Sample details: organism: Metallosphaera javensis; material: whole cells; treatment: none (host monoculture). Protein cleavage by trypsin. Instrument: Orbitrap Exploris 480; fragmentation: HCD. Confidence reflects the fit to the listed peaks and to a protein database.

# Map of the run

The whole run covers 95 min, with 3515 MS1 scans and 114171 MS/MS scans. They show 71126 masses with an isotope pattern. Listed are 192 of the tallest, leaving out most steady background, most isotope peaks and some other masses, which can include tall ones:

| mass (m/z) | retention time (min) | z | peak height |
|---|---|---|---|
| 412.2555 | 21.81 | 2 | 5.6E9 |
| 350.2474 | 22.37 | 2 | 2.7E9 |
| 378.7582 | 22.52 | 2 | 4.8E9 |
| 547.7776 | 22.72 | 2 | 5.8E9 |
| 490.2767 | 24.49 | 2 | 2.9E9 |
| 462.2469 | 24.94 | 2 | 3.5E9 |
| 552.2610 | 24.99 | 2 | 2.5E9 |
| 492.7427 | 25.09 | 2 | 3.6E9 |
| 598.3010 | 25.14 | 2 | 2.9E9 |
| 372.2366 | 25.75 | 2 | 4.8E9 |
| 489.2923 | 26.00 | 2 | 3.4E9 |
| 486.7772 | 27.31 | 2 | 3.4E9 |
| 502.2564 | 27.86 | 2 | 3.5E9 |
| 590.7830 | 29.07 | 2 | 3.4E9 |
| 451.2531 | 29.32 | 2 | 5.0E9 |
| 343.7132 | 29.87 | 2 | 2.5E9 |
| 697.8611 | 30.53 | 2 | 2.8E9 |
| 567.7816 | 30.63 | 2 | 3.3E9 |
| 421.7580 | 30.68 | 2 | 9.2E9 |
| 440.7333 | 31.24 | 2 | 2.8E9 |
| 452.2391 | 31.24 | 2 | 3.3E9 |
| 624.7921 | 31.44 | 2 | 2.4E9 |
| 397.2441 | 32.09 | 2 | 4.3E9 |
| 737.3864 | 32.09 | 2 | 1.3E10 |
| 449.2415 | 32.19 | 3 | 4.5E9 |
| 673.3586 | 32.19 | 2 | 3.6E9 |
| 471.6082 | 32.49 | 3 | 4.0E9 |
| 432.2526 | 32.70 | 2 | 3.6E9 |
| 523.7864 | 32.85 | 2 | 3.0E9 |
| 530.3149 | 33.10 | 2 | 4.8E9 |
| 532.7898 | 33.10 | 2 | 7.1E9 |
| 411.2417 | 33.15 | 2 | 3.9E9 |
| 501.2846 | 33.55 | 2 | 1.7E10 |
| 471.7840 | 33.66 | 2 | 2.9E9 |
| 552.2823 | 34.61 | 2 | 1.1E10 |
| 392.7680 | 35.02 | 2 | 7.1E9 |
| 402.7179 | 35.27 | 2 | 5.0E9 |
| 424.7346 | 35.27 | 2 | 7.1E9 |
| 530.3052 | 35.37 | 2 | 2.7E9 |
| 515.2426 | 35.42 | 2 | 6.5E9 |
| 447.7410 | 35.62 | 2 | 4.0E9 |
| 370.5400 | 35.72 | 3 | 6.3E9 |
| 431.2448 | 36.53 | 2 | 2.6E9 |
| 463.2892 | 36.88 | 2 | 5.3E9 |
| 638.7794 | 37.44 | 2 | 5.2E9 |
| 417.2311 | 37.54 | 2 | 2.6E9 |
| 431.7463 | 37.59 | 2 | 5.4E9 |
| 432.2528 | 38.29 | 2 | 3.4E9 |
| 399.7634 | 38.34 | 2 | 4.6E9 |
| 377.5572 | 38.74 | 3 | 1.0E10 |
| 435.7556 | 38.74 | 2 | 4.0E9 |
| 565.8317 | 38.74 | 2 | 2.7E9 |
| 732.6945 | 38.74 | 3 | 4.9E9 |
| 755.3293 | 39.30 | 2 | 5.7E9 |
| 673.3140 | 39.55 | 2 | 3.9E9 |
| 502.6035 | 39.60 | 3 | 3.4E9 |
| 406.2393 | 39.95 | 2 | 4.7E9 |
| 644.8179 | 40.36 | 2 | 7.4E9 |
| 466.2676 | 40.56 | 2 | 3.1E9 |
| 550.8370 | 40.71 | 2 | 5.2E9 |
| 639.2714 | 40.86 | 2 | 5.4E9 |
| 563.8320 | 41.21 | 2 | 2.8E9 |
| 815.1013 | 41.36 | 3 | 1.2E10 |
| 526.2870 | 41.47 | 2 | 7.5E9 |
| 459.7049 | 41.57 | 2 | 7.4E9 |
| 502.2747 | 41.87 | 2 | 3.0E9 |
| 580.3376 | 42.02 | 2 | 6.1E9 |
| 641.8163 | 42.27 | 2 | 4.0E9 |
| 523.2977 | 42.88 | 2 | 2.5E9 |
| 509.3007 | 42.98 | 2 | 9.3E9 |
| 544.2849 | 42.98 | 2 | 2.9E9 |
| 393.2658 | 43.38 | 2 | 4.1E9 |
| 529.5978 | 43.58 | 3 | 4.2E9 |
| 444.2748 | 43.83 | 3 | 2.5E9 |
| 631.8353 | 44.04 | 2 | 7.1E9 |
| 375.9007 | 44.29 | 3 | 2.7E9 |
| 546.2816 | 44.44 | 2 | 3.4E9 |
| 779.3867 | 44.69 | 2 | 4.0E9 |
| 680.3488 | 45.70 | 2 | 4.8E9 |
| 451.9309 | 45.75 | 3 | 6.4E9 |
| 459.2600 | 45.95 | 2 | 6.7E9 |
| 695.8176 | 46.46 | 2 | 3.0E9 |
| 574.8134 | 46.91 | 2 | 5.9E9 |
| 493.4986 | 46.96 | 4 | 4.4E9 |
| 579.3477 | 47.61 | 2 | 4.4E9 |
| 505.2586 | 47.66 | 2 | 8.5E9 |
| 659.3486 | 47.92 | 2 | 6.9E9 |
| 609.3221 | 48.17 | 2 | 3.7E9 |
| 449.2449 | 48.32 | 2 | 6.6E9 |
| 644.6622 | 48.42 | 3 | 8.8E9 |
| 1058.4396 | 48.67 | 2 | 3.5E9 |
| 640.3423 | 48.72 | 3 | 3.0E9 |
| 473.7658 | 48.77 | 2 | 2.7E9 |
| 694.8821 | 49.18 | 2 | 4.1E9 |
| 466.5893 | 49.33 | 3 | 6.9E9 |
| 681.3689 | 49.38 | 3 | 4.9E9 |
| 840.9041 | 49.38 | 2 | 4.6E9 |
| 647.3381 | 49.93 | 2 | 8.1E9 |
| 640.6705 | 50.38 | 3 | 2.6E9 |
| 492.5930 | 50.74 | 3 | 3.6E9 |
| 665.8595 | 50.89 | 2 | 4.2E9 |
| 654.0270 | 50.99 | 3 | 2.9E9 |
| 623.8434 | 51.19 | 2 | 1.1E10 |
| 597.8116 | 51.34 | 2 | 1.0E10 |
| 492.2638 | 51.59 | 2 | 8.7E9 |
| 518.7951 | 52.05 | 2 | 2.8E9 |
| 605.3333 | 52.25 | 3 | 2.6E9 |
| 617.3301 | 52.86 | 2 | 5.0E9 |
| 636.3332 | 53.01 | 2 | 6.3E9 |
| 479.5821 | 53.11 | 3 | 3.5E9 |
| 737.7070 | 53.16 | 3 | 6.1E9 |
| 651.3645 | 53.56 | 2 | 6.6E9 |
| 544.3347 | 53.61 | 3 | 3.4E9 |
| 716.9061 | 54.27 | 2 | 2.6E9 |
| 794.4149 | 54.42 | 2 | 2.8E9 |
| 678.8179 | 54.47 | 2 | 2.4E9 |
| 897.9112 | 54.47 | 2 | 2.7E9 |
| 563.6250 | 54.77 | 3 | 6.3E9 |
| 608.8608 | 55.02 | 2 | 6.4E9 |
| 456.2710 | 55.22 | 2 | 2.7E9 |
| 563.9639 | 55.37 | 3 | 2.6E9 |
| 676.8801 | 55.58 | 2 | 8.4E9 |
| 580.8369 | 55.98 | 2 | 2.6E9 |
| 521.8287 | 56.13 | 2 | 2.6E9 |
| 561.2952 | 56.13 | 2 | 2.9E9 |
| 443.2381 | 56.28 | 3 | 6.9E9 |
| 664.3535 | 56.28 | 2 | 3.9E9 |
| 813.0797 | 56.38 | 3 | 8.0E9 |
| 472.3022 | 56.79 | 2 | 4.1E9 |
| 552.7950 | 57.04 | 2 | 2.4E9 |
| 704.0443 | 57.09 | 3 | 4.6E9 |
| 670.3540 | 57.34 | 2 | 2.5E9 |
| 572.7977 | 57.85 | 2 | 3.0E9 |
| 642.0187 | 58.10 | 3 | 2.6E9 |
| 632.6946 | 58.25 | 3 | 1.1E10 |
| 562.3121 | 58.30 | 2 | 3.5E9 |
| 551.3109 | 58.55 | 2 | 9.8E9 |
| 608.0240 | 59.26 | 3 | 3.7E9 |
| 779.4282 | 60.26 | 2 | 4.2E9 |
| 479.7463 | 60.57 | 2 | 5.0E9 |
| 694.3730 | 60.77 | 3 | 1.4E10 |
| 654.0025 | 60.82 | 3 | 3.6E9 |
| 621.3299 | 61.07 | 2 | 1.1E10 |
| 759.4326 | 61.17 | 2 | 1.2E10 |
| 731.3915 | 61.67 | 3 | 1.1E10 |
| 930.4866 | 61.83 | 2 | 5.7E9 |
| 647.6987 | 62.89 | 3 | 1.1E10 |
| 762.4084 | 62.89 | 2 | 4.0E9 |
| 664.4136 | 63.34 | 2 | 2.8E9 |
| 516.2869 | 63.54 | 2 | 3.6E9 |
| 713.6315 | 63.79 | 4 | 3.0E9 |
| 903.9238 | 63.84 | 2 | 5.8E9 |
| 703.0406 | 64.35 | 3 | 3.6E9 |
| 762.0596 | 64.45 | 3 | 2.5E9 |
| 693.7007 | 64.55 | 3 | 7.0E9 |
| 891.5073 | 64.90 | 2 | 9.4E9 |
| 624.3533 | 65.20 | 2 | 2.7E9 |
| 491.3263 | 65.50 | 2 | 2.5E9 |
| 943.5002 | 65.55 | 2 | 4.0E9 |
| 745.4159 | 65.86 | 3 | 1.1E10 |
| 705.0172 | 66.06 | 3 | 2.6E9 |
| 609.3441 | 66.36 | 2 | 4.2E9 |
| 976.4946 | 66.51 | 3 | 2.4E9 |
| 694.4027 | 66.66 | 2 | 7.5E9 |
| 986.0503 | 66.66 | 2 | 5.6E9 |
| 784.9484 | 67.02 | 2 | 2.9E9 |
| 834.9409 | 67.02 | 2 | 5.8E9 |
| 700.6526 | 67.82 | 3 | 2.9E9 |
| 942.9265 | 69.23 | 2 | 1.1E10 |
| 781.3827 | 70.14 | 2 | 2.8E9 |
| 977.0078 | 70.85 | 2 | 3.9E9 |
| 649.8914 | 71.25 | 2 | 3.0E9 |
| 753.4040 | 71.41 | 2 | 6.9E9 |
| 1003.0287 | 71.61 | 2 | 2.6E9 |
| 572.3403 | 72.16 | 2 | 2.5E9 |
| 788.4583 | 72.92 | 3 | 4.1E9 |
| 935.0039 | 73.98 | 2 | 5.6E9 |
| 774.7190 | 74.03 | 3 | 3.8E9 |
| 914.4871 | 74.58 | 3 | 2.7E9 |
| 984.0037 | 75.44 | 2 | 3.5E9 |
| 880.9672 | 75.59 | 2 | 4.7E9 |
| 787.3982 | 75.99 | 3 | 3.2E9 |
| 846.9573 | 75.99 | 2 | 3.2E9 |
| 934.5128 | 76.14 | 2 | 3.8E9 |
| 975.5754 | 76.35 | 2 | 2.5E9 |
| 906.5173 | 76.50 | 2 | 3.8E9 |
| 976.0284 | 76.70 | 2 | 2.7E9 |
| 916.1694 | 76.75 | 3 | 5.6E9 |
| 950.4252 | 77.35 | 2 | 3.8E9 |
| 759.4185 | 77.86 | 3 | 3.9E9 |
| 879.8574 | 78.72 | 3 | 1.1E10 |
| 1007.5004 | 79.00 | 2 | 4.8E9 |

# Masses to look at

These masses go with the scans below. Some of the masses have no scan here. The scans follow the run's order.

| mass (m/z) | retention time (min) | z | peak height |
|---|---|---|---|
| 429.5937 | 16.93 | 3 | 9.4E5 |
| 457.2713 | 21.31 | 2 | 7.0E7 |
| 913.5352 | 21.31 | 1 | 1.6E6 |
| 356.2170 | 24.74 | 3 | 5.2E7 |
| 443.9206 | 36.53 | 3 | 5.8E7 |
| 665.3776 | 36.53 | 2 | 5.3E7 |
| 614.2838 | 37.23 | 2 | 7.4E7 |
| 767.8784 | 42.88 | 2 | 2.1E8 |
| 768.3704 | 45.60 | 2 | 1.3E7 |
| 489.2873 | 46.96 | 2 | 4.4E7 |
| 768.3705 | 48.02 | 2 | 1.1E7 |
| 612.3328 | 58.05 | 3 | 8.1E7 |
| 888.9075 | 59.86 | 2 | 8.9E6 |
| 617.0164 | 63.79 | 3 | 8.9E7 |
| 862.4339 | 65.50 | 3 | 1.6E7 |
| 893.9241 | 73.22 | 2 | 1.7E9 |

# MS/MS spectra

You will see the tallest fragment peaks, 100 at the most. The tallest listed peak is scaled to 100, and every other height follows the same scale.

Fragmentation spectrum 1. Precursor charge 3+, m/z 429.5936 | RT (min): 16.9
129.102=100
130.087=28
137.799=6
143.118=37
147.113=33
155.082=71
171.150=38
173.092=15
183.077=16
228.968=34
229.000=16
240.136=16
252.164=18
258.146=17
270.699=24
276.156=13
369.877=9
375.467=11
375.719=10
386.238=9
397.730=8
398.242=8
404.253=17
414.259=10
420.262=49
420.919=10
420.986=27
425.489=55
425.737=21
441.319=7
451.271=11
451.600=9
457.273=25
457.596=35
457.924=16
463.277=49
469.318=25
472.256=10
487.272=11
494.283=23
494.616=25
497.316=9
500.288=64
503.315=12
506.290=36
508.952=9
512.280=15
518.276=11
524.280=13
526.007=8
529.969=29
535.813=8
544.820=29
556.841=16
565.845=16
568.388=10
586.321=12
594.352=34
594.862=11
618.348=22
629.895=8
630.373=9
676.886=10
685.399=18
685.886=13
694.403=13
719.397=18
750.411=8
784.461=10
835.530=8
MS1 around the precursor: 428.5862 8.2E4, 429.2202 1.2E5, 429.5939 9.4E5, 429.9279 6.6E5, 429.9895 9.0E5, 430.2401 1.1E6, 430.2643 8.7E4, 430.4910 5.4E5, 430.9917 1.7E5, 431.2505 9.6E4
Peptide: VVK[Methyl]QVTDVKEK 85%
Assignments: y1-H2O+ (129.102), a2+ (171.150), y10++ (594.352), y1+ (147.113), y9++ (544.820), y1-NH3+ (130.087), b4+ (469.318), y5+ (618.348), y6+ (719.397), y4++ (252.164), y3+ (404.253), y2-H2O+ (258.146), y2+ (276.156), y4+ (503.315), b7+ (784.461), b5+ (568.388), b9-H2O++ (497.316), y3-H2O+ (386.238), y9-H2O++ (535.813), a4+ (441.319)

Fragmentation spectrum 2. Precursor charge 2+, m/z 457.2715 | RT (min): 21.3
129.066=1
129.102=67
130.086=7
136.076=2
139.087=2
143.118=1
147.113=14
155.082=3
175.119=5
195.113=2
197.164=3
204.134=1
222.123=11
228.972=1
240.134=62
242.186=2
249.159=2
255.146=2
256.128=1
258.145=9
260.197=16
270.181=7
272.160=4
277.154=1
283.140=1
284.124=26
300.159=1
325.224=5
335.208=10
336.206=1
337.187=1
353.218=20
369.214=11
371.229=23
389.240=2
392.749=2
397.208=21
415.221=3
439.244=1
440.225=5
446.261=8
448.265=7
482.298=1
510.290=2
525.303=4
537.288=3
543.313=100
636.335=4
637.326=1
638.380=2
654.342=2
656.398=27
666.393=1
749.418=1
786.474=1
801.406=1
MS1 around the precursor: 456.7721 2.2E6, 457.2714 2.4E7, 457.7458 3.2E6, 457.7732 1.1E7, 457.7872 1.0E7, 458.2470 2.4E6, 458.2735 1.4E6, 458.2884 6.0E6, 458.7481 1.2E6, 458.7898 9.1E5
Peptide: EKLPGEIK 99%
Assignments: y5+ (543.313), y1-H2O+ (129.102), b2-H2O+ (240.134), y6+ (656.398), int(PGE) (284.124), b3+ (371.229), int(LPGE) (397.208), b3-H2O+ (353.218), y2+ (260.197), y1+ (147.113), b2+ (258.145), y4+ (446.261), y1-NH3+ (130.086), prec-H2O++ (448.265), b5+ (525.303), y5++ (272.160), b6-H2O+ (636.335), int(PG) (155.082), y2-H2O+ (242.186), b6+ (654.342), y3+ (389.240), y7++ (392.749), b7-H2O+ (749.418)

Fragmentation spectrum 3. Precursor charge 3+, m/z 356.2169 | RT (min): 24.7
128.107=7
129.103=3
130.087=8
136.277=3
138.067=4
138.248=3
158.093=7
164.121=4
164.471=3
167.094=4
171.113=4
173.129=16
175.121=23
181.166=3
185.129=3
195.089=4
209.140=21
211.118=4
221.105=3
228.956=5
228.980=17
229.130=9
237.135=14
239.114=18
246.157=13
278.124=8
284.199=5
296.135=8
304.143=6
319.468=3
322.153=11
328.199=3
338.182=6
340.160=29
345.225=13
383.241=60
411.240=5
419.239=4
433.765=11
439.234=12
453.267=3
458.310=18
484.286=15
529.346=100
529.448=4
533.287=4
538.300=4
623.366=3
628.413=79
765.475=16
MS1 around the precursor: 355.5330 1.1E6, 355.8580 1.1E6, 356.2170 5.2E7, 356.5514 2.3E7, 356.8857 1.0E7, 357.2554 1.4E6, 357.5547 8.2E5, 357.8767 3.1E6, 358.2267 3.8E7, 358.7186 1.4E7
Peptide: VTTHVALVAR 99%
Assignments: y5+ (529.346), y6+ (628.413), y7++ (383.241), int(TTH) (340.160), y1+ (175.121), int(HV-CO) (209.140), y4+ (458.310), int(TH) (239.114), a2+ (173.129), y7+ (765.475), y9++ (484.286), int(HV) (237.135), y2+ (246.157), y3+ (345.225), b4+ (439.234), int(TTH-H2O) (322.153), y8++ (433.765), y2-NH3+ (229.130), y1-NH3+ (158.093), int(THV) (338.182), int(VAL) (284.199), b5+ (538.300), int(VA) (171.113), int(TH-CO) (211.118), y3-NH3+ (328.199), int(AL) (185.129), int(TH-H2O) (221.105)

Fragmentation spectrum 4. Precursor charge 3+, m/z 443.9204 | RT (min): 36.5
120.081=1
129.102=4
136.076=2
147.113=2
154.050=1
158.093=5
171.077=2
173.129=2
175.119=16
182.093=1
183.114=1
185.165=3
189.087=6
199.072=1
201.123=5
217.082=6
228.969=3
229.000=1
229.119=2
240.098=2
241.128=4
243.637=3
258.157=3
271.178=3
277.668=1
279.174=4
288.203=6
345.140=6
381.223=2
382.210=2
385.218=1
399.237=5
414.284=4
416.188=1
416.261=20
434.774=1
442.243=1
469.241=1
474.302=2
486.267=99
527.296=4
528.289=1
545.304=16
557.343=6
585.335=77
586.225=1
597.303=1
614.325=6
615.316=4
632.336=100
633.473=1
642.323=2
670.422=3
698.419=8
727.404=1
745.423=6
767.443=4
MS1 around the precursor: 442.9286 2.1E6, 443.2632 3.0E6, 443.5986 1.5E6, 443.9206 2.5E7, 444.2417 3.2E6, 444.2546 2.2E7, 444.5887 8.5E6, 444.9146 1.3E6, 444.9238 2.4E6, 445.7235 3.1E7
Peptide: TRIDVISEQLR 99%
Assignments: y5+ (632.336), b4+ (486.267), b5+ (585.335), y3+ (416.261), y4+ (545.304), y1+ (175.119), b6+ (698.419), y6+ (745.423), int(SE) (217.082), a5+ (557.343), y2+ (288.203), int(SE-CO) (189.087), int(SEQ) (345.140), y5-H2O+ (614.325), y1-NH3+ (158.093), int(IS) (201.123), y3-NH3+ (399.237), y4-H2O+ (527.296), b2-NH3+ (241.128), b7-H2O+ (767.443), b2+ (258.157), b4++ (243.637), a6+ (670.422), y2-NH3+ (271.178), int(IS-CO) (173.129), int(ID) (229.119), y6-H2O+ (727.404), int(SE-H2O) (199.072), b4-NH3+ (469.241), y9-NH3++ (528.289), int(RID) (385.218), int(IS-H2O) (183.114)

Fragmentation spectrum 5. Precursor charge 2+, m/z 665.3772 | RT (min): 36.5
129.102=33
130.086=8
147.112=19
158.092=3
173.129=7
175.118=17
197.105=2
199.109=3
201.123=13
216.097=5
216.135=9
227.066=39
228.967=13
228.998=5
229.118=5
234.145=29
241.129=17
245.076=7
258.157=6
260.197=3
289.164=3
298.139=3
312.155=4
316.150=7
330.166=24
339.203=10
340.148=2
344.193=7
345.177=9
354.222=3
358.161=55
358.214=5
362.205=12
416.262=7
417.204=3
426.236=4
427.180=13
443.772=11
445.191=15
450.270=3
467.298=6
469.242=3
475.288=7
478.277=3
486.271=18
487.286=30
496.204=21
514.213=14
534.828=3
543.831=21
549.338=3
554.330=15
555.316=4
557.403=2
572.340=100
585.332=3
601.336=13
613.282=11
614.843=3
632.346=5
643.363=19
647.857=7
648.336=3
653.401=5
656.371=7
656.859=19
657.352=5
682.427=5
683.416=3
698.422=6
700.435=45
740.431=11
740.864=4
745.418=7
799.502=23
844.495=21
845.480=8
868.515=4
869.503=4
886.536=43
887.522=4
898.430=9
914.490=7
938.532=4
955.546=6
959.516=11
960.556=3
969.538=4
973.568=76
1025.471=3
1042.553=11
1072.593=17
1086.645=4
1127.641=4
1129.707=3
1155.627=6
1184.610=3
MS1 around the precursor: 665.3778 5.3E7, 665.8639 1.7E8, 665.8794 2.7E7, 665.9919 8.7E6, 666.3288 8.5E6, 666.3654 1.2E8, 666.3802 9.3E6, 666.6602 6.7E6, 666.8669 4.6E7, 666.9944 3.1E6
The same neutral mass as scan 4, in a different charge state and at about the same time. Shared peaks include scan 4's b2+, b4+, b5+, b6+, y1+, y3+, y5+ and y6+.
Peptide: TRIDVISEQLR 99%
Assignments: y7+ (844.495), prec-NH3++ (656.859), b4+ (486.271), b2-NH3+ (241.129), y9+ (1072.593), y1+ (175.118), b9+ (1042.553), y8+ (959.516), y3+ (416.262), b8+ (914.490), y6+ (745.418), prec-H2O++ (656.371), b10+ (1155.627), b2+ (258.157), b6+ (698.422), y5+ (632.346), a10+ (1127.641), y1-NH3+ (158.092), b4-NH3+ (469.242), b5+ (585.332), y10++ (614.843)

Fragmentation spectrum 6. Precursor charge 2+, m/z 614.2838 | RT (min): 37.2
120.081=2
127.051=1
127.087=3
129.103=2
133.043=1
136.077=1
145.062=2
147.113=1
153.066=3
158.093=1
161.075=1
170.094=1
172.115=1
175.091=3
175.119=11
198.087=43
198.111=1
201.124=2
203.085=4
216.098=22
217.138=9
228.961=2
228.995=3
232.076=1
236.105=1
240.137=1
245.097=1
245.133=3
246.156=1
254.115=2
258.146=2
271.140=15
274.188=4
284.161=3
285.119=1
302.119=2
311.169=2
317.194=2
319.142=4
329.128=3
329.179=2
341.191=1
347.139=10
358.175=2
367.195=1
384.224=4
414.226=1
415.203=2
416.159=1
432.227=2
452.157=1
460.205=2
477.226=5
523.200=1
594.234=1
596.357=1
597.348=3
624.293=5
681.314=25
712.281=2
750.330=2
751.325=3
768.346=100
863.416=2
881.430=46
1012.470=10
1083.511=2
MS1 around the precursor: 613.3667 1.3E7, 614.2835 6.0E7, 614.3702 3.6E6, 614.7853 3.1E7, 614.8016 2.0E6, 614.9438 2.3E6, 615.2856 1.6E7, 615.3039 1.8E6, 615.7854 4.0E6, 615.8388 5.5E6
Peptide: GSAMISGFC[Carbamidomethyl]AAR 99%
Assignments: y7+ (768.346), y8+ (881.430), b3-H2O+ (198.087), y6+ (681.314), b3+ (216.098), y1+ (175.119), b4+ (347.139), y9+ (1012.470), int(MI-CO) (217.138), y5+ (624.293), y4+ (477.226), int(AM) (203.085), a4+ (319.142), y7-NH3+ (751.325), int(AM-CO) (175.091), int(MI) (245.133), b4-H2O+ (329.128), int(IS) (201.124), y10+ (1083.511), b2+ (145.062), imm F (120.081), y7-H2O+ (750.330), y3+ (317.194), y8-H2O+ (863.416), int(ISG) (258.146), b2-H2O+ (127.051), y2+ (246.156), y1-NH3+ (158.093), int(ISG-H2O) (240.137), imm C(cam) (133.043), int(SGFC[Carbamidomethyl]) (452.157), int(C[Carbamidomethyl]A) (232.076)

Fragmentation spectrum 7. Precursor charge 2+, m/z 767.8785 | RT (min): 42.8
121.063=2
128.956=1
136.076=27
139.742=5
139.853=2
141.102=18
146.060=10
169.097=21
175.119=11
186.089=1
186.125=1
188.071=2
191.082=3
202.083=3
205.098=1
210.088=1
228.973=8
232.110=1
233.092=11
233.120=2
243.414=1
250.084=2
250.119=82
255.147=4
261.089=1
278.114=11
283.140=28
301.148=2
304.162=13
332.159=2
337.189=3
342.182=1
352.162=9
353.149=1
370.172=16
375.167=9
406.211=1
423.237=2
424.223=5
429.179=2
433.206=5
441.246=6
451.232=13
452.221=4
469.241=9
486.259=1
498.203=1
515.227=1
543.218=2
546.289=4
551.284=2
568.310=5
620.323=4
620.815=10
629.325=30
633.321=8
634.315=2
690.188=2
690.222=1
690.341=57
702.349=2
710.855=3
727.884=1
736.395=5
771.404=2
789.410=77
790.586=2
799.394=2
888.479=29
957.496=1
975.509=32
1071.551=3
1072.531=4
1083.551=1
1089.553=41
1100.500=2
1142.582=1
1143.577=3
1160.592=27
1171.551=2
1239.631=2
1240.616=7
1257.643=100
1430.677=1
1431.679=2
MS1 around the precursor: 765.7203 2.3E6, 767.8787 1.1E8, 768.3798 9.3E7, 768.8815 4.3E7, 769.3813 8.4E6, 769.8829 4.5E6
Peptide: NYPANSVVGSLEER 99%
Assignments: y12+ (1257.643), a2+ (250.119), y7+ (789.410), y6+ (690.341), y10+ (1089.553), y9+ (975.509), y12++ (629.325), y8+ (888.479), int(PAN) (283.140), imm Y (136.076), y11+ (1160.592), int(PA) (169.097), int(PA-CO) (141.102), int(PANS) (370.172), y2+ (304.162), y1+ (175.119), b2+ (278.114), y12-NH3++ (620.815), int(PANSV) (469.241), b3+ (375.167), y5+ (633.321), y12-NH3+ (1240.616), int(PANSVV) (568.310), y3+ (433.206), y10-NH3+ (1072.531), y4+ (546.289), y12-H2O++ (620.323), y13++ (710.855), y10-H2O+ (1071.551), int(NS) (202.083), int(NSV) (301.148), y12-H2O+ (1239.631), y13-NH3++ (702.349), b4-NH3+ (429.179), b5-NH3+ (543.218), int(YPA) (332.159), y7-H2O+ (771.404), y11-H2O+ (1142.582), y9-H2O+ (957.496), b2-NH3+ (261.089), int(AN) (186.089)

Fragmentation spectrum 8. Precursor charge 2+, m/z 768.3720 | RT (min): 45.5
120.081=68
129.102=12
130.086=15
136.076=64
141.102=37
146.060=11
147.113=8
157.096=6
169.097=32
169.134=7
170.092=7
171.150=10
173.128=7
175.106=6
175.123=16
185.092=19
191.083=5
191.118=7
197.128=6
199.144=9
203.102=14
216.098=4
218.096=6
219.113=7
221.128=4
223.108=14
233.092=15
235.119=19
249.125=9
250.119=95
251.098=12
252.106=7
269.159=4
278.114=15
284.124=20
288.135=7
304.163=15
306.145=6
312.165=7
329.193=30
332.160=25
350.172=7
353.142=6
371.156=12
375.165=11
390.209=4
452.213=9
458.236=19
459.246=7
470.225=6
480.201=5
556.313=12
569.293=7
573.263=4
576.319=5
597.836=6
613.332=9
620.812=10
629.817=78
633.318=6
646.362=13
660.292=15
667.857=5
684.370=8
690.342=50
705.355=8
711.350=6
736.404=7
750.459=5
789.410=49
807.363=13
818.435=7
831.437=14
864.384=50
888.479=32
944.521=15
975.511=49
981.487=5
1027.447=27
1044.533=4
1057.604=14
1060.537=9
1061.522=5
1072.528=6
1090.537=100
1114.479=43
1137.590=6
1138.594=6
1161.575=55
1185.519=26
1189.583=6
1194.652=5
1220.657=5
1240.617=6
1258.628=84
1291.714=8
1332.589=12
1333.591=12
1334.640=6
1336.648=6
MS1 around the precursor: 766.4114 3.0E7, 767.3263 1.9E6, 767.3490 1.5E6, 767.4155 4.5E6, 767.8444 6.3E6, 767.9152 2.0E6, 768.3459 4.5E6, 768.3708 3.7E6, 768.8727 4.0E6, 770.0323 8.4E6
Against scan 7, the neutral mass is about 0.99 Da heavier. Shared peaks include scan 7's b2+, b3+, y2+, y5+, y6+, y7+, y8+ and y9+. Shifted by that mass, divided by the ion's charge: scan 7's y10+ to 1090.537, y11+ to 1161.575, y12+ to 1258.628, y12++ to 629.817, y13++ to 711.350.
Peptide: NYPAN[Deamidated]SVVGSLEER 99%
Assignments: y10+ (1090.537), a2+ (250.119), y12+ (1258.628), y12++ (629.817), imm Y (136.076), y11+ (1161.575), y6+ (690.342), y7+ (789.410), y9+ (975.511), int(PA-CO) (141.102), y8+ (888.479), int(PA) (169.097), int(YPA) (332.160), int(PAN[Deamidated]) (284.124), b2+ (278.114), y2+ (304.163), int(PAN[Deamidated]S) (371.156), int(VG-CO) (129.102), b3+ (375.165), y12-H2O++ (620.812), int(VV-CO) (171.150), int(VV) (199.144), int(PAN[Deamidated]SVV) (569.293), y12-H2O+ (1240.617), y5+ (633.318), int(PAN[Deamidated]SV) (470.225), int(VG) (157.096), y13++ (711.350), y10-H2O+ (1072.528)

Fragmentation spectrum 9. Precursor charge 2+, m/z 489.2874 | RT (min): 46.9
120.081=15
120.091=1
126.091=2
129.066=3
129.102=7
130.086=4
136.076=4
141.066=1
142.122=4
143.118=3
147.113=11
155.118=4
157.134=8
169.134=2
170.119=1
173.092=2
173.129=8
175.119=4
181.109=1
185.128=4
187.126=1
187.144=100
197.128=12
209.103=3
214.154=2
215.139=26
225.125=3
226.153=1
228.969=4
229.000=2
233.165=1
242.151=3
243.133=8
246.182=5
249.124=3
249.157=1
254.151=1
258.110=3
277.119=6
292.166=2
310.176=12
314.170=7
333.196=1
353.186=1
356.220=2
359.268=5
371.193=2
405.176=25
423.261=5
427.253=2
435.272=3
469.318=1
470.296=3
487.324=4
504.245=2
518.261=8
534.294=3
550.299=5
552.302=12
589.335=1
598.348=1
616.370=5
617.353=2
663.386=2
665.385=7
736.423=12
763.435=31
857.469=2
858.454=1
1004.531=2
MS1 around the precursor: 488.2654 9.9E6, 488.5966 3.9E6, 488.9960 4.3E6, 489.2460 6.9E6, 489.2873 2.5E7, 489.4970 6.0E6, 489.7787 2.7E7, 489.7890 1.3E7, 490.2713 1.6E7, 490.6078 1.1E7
Peptide: TLFEQIVK 95%
Assignments: a2+ (187.144), y6+ (763.435), b2+ (215.139), int(FEQ) (405.176), imm F (120.081), b2-H2O+ (197.128), y1+ (147.113), int(LFEQ) (518.261), y1-H2O+ (129.102), int(FE) (277.119), y5+ (616.370), y2+ (246.182), y3+ (359.268), y1-NH3+ (130.086), y4+ (487.324), int(FE-CO) (249.124), int(EQ) (258.110), y4-NH3+ (470.296), int(QI) (242.151), int(QI-CO) (214.154), int(EQI) (371.193)

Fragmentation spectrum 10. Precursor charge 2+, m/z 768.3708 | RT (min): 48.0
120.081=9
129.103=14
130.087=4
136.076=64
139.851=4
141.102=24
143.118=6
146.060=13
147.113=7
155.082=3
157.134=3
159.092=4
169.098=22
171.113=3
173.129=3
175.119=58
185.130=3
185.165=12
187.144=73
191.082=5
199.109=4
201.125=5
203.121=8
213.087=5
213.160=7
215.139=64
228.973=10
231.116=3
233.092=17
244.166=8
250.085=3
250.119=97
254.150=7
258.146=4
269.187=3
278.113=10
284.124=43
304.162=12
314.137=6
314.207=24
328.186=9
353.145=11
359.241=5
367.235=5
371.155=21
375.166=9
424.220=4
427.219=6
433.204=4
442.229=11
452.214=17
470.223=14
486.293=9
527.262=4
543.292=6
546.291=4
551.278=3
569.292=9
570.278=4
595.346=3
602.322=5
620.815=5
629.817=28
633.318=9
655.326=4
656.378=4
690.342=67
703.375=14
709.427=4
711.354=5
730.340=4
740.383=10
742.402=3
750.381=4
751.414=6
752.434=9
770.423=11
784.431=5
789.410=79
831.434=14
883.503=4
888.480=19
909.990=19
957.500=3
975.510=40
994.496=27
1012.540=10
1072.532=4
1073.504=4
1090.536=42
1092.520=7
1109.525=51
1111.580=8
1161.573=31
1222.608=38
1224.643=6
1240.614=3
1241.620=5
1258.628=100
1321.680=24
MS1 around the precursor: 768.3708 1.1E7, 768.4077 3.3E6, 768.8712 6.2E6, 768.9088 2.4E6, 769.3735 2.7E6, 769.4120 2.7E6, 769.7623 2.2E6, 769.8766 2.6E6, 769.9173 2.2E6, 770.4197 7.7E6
Same precursor as scan 8, but 3 min later. Recurring here: that scan's y7+, y8+, y9+, y10+, y11+, y12+, y12++ and y13++.
Peptide: NYPAN[Deamidated]SVVGSLEER 99%
Assignments: y12+ (1258.628), a2+ (250.119), y7+ (789.410), y6+ (690.342), imm Y (136.076), y1+ (175.119), int(PAN[Deamidated]) (284.124), y10+ (1090.536), y9+ (975.510), y11+ (1161.573), y12++ (629.817), int(PA-CO) (141.102), int(PA) (169.098), int(PAN[Deamidated]S) (371.155), y8+ (888.480), int(PAN[Deamidated]SV) (470.223), y2+ (304.162), b2+ (278.113), int(PAN[Deamidated]SVV) (569.292), y5+ (633.318), b3+ (375.166), y12-H2O++ (620.815), y13++ (711.354), int(SL) (201.125), int(GSL) (258.146), y10-NH3+ (1073.504), y4+ (546.291), y10-H2O+ (1072.532), y3+ (433.204), int(SL-CO) (173.129), y9-H2O+ (957.500), y12-H2O+ (1240.614)

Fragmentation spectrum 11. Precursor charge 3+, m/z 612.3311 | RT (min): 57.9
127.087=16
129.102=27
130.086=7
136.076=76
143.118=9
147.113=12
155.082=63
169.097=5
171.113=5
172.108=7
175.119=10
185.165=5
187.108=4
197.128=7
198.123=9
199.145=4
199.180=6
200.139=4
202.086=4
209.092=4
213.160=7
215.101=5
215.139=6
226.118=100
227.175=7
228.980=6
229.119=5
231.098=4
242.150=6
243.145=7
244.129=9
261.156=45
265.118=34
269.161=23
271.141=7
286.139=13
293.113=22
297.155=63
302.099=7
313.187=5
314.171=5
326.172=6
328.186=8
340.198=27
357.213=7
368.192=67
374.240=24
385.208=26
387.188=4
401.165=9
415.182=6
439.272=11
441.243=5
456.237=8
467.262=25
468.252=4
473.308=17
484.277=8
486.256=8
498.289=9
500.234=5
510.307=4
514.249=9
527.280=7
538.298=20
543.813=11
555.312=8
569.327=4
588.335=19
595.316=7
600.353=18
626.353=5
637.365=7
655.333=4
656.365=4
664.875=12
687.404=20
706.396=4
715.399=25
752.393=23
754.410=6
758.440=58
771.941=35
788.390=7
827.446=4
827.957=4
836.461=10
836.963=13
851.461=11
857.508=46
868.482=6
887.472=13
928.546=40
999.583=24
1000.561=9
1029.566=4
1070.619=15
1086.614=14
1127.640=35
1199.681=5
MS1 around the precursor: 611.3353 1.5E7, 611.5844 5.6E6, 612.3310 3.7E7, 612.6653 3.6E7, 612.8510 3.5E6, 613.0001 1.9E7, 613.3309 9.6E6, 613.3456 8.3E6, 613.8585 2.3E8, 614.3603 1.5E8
Peptide: YELTEIGKEEIEIIR 99%
Assignments: imm Y (136.076), y13++ (771.941), a2+ (265.118), y12++ (715.399), b2+ (293.113), y10++ (600.353), y9+ (1086.614), y14++ isotope (836.963), y11++ (664.875), y9++ (543.813), y14++ (836.461), y1+ (175.119), b7-H2O+ (788.390), y11-NH3++ (656.365), y12-H2O++ (706.396)

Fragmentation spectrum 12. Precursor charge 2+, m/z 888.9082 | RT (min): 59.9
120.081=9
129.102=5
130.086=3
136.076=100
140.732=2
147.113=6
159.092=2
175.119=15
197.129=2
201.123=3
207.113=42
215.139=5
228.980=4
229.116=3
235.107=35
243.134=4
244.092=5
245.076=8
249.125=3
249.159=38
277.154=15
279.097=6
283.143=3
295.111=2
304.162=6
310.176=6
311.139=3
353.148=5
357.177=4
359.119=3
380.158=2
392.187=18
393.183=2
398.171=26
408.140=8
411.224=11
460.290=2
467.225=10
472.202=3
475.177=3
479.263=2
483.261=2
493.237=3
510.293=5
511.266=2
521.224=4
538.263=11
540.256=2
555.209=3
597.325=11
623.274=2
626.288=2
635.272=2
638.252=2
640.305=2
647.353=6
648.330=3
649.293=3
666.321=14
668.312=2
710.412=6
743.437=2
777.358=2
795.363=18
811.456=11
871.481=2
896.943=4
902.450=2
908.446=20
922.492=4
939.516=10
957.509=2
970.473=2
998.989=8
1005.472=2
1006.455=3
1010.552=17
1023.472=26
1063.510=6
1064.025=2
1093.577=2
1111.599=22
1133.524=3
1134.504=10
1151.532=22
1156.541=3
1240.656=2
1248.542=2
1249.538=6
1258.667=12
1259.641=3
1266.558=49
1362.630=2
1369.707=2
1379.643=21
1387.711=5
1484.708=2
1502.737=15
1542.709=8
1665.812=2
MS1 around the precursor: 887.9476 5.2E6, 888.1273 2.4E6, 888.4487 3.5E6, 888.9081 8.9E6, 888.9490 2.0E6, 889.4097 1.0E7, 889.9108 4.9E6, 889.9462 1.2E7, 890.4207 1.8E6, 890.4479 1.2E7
Peptide: SFYLDQDLEQAYER 99%
Assignments: imm Y (136.076), y10+ (1266.558), a2+ (207.113), int(YL-CO) (249.159), b2+ (235.107), y8+ (1023.472), b3+ (398.171), y9+ (1151.532), y11+ (1379.643), y7+ (908.446), y6+ (795.363), int(YL) (277.154), y1+ (175.119), y5+ (666.321), y4+ (538.263), y3+ (467.225), y9-NH3+ (1134.504), imm F (120.081), y12+ (1542.709), y2+ (304.162), y10-NH3+ (1249.538), int(DQ) (244.092), int(LE-CO) (215.139), int(LE) (243.134), int(LDQ) (357.177), y8-NH3+ (1006.455), int(LDQD) (472.202), int(LD-CO) (201.123), int(FY-CO) (283.143), int(DQD) (359.119), y5-NH3+ (649.293), int(LD) (229.116), y9-H2O+ (1133.524), int(FY) (311.139), y8-H2O+ (1005.472), y10-H2O+ (1248.542), y6-H2O+ (777.358), b3-H2O+ (380.158), b5+ (626.288)

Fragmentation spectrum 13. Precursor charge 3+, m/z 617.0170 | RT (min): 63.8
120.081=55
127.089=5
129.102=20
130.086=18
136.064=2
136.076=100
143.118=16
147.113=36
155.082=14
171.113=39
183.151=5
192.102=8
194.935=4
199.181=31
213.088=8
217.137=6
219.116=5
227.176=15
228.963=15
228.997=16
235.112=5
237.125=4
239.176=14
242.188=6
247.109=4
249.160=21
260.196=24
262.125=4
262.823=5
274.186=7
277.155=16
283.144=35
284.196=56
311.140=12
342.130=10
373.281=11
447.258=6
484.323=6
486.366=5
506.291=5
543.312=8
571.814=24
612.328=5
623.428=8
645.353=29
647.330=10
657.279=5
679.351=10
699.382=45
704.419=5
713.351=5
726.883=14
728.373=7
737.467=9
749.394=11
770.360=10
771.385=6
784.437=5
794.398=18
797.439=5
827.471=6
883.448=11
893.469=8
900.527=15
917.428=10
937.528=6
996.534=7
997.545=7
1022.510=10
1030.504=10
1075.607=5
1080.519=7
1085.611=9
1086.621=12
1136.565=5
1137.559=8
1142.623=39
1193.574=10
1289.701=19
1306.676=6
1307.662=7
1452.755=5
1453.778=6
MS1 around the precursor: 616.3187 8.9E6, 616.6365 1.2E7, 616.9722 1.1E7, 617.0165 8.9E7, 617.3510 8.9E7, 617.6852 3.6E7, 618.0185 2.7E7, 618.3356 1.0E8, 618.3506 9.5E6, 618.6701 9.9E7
Peptide: IGLIYFGGQYNHLILK 99%
Assignments: imm Y (136.076), b3+ (284.196), imm F (120.081), y10+ (1142.623), b2+ (171.113), y1+ (147.113), int(YF-CO) (283.144), int(LI-CO) (199.181), y11++ (645.353), y10++ (571.814), y2+ (260.196), int(IY-CO) (249.160), y1-H2O+ (129.102), y11+ (1289.701), y1-NH3+ (130.086), a2+ (143.118), int(IY) (277.155), y7+ (900.527), int(LI) (227.176), y12++ (726.883), int(YF) (311.140), y9+ isotope (1086.621), y3+ (373.281), y9+ (1085.611), y6+ (737.467), y9++ (543.312), y5+ (623.428), y2-H2O+ (242.188), int(GLIY) (447.258), y4+ (486.366), y12+ (1452.755), y8-NH3++ (506.291)

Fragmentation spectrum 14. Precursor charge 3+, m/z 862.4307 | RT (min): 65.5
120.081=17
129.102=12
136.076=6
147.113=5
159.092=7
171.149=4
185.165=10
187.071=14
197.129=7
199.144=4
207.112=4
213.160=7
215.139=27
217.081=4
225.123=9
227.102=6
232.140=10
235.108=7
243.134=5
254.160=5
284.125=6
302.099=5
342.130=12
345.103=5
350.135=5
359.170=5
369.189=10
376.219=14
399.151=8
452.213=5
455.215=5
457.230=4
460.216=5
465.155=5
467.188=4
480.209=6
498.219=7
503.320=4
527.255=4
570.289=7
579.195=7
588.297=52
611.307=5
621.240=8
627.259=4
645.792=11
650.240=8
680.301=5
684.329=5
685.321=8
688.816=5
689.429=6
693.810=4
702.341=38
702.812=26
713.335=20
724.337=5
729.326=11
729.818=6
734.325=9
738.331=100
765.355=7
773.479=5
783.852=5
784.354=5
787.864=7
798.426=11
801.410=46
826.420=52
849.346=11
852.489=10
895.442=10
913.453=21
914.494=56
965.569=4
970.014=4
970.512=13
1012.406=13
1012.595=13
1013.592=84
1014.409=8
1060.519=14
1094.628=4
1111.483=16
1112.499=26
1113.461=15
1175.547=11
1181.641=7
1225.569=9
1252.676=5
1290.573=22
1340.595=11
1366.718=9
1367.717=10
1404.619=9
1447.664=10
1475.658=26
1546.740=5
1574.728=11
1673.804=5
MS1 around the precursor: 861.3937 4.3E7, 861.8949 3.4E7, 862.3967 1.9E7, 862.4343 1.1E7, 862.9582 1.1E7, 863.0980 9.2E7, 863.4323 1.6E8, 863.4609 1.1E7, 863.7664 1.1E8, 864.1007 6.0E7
Peptide: ELGEDTPFN[Deamidated]TLNASEIYSVDLKK via the M+1 peak 40%; or ELGEDTPFNTLN[Deamidated]ASEIYSVDLKK via the M+1 peak 30%; or ELGEDTPFNTLNASEIYSVDLKK via the M+2 peak 15%
Assignments (best match): a2+ (215.139), y16-NH3++ (913.453), imm F (120.081), y17++ (970.512), y1-H2O+ (129.102), y7+ (852.489), y12+ isotope (1367.717), y12+ (1366.718), b2-H2O+ (225.123), y10+ (1181.641), imm Y (136.076), y6+ (689.429), y1+ (147.113), y11+ (1252.676), b2+ (243.134), y4+ (503.320), y8+ (965.569), b6-H2O+ (627.259), y9+ (1094.628)

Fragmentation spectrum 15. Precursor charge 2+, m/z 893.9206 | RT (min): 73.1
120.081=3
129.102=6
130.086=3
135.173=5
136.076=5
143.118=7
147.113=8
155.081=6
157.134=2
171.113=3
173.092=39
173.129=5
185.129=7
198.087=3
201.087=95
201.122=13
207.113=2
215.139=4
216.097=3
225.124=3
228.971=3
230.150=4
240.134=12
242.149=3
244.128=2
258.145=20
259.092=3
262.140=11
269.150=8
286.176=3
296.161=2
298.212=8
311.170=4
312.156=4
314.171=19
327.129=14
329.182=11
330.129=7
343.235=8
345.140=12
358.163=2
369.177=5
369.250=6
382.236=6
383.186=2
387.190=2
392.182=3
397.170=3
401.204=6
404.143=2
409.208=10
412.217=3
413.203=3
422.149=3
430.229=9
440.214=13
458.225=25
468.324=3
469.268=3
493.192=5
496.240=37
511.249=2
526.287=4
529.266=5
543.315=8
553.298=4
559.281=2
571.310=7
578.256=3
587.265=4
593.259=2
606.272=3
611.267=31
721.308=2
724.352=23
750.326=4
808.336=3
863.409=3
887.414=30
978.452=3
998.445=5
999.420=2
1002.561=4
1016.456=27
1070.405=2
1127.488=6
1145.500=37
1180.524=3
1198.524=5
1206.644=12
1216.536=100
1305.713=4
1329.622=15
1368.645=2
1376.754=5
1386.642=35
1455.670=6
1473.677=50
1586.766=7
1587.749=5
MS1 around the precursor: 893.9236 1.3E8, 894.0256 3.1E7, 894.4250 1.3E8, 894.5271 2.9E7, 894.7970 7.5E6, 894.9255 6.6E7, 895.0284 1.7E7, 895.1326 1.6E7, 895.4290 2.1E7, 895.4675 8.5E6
Peptide: AEISGIAEEYLDSFDK 99%
Assignments: y10+ (1216.536), b2+ (201.087), y13+ (1473.677), a2+ (173.092), y4+ (496.240), y9+ (1145.500), y12+ (1386.642), y5+ (611.267), y7+ (887.414), y8+ (1016.456), b5+ (458.225), y6+ (724.352), int(ISG) (258.145), b3+ (314.171), y11+ (1329.622), int(IS) (201.122), b5-H2O+ (440.214), int(ISG-H2O) (240.134), y2+ (262.140), int(SGIA) (329.182), y3+ (409.208), a5+ (430.229), a6+ (543.315), y1+ (147.113), y14+ (1586.766), int(AEE) (330.129), b6+ (571.310), int(GI-CO) (143.118), y9-H2O+ (1127.488), y1-H2O+ (129.102), b4+ (401.204), y13-H2O+ (1455.670), y10-H2O+ (1198.524), y8-H2O+ (998.445), int(AEEY) (493.192), imm Y (136.076), int(IS-CO) (173.129), b6-H2O+ (553.298), y3-NH3+ (392.182), imm F (120.081), y1-NH3+ (130.086), int(EE) (259.092), a3+ (286.176), int(GI) (171.113), int(GIA) (242.149), int(EISG) (387.190), y5-H2O+ (593.259), b3-H2O+ (296.161), y2-H2O+ (244.128)
Probably mixed in: LALIAVGFGQAAIASSVAK [z=2] - b2+ (185.129), b3+ (298.212), y11+ (1002.561), y13+ (1206.644), y14+ (1305.713), y15+ (1376.754)

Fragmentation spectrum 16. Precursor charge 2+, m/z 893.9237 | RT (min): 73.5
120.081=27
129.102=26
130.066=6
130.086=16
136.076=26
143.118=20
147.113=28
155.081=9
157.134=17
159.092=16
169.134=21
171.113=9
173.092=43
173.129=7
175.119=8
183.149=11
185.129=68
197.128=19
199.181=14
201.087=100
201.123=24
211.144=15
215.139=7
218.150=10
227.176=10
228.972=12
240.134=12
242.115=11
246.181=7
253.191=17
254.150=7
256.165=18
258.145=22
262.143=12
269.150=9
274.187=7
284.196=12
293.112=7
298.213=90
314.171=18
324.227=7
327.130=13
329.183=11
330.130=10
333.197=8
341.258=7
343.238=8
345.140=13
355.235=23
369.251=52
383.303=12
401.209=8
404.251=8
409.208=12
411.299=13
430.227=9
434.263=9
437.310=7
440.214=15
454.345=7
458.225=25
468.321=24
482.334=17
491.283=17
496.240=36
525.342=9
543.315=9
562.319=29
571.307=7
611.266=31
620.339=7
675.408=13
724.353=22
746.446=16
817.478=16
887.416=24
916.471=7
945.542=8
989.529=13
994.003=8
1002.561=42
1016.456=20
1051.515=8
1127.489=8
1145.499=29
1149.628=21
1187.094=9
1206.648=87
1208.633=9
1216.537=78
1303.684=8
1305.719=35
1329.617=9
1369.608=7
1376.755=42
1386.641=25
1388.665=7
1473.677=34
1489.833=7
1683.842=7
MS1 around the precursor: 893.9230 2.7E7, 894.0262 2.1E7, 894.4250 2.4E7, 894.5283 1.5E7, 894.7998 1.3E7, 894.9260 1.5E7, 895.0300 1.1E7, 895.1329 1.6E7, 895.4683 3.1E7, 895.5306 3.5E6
The same precursor as scan 15 and at about the same time. Shared peaks include that scan's y6+, y7+, y8+, y9+, y10+, y11+, y12+ and y13+.
Peptide: AEISGIAEEYLDSFDK 99%
Assignments: b2+ (201.087), y10+ (1216.537), a2+ (173.092), y4+ (496.240), y13+ (1473.677), y5+ (611.266), y9+ (1145.499), y1+ (147.113), imm F (120.081), y1-H2O+ (129.102), imm Y (136.076), b5+ (458.225), y12+ (1386.641), y7+ (887.416), int(ISG) (258.145), y6+ (724.353), y8+ (1016.456), b3+ (314.171), y1-NH3+ (130.086), b5-H2O+ (440.214), y2+ (262.143), y3+ (409.208), int(ISG-H2O) (240.134), int(SGIA) (329.183), int(AEE) (330.130), a5+ (430.227), y11+ (1329.617), a6+ (543.315), y9-H2O+ (1127.489), b6+ (571.307), y12-NH3+ (1369.608)
Probably mixed in: LALIAVGFGQAAIASSVAK [z=2] - b2+ (185.129), y2+ (218.150), b3+ (298.213), y4+ (404.251), b4+ (411.299), b5+ (482.334), y5+ (491.283), y6+ (562.319), y7+ (675.408), y8+ (746.446), y9+ (817.478), y10+ (945.542), y11+ (1002.561), y12+ (1149.628), y13+ (1206.648), y14+ (1305.719), y15+ (1376.755), y16+ (1489.833)

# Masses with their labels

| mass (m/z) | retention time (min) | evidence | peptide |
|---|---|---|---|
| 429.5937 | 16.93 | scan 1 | VVK[Methyl]QVTDVKEK |
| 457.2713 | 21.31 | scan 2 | EKLPGEIK |
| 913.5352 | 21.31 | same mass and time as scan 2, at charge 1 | EKLPGEIK |
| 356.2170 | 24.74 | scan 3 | VTTHVALVAR |
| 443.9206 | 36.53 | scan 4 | TRIDVISEQLR |
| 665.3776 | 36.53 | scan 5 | TRIDVISEQLR |
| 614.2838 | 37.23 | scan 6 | GSAMISGFC[Carbamidomethyl]AAR |
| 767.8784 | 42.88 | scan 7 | NYPANSVVGSLEER |
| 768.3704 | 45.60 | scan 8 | NYPAN[Deamidated]SVVGSLEER |
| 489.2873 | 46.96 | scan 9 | TLFEQIVK |
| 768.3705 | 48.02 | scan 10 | NYPAN[Deamidated]SVVGSLEER |
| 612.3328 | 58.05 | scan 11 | YELTEIGKEEIEIIR |
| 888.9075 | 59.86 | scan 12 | SFYLDQDLEQAYER |
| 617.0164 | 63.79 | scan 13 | IGLIYFGGQYNHLILK |
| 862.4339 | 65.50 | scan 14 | ELGEDTPFN[Deamidated]TLNASEIYSVDLKK via the M+1 peak (uncertain) |
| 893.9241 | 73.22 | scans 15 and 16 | AEISGIAEEYLDSFDK |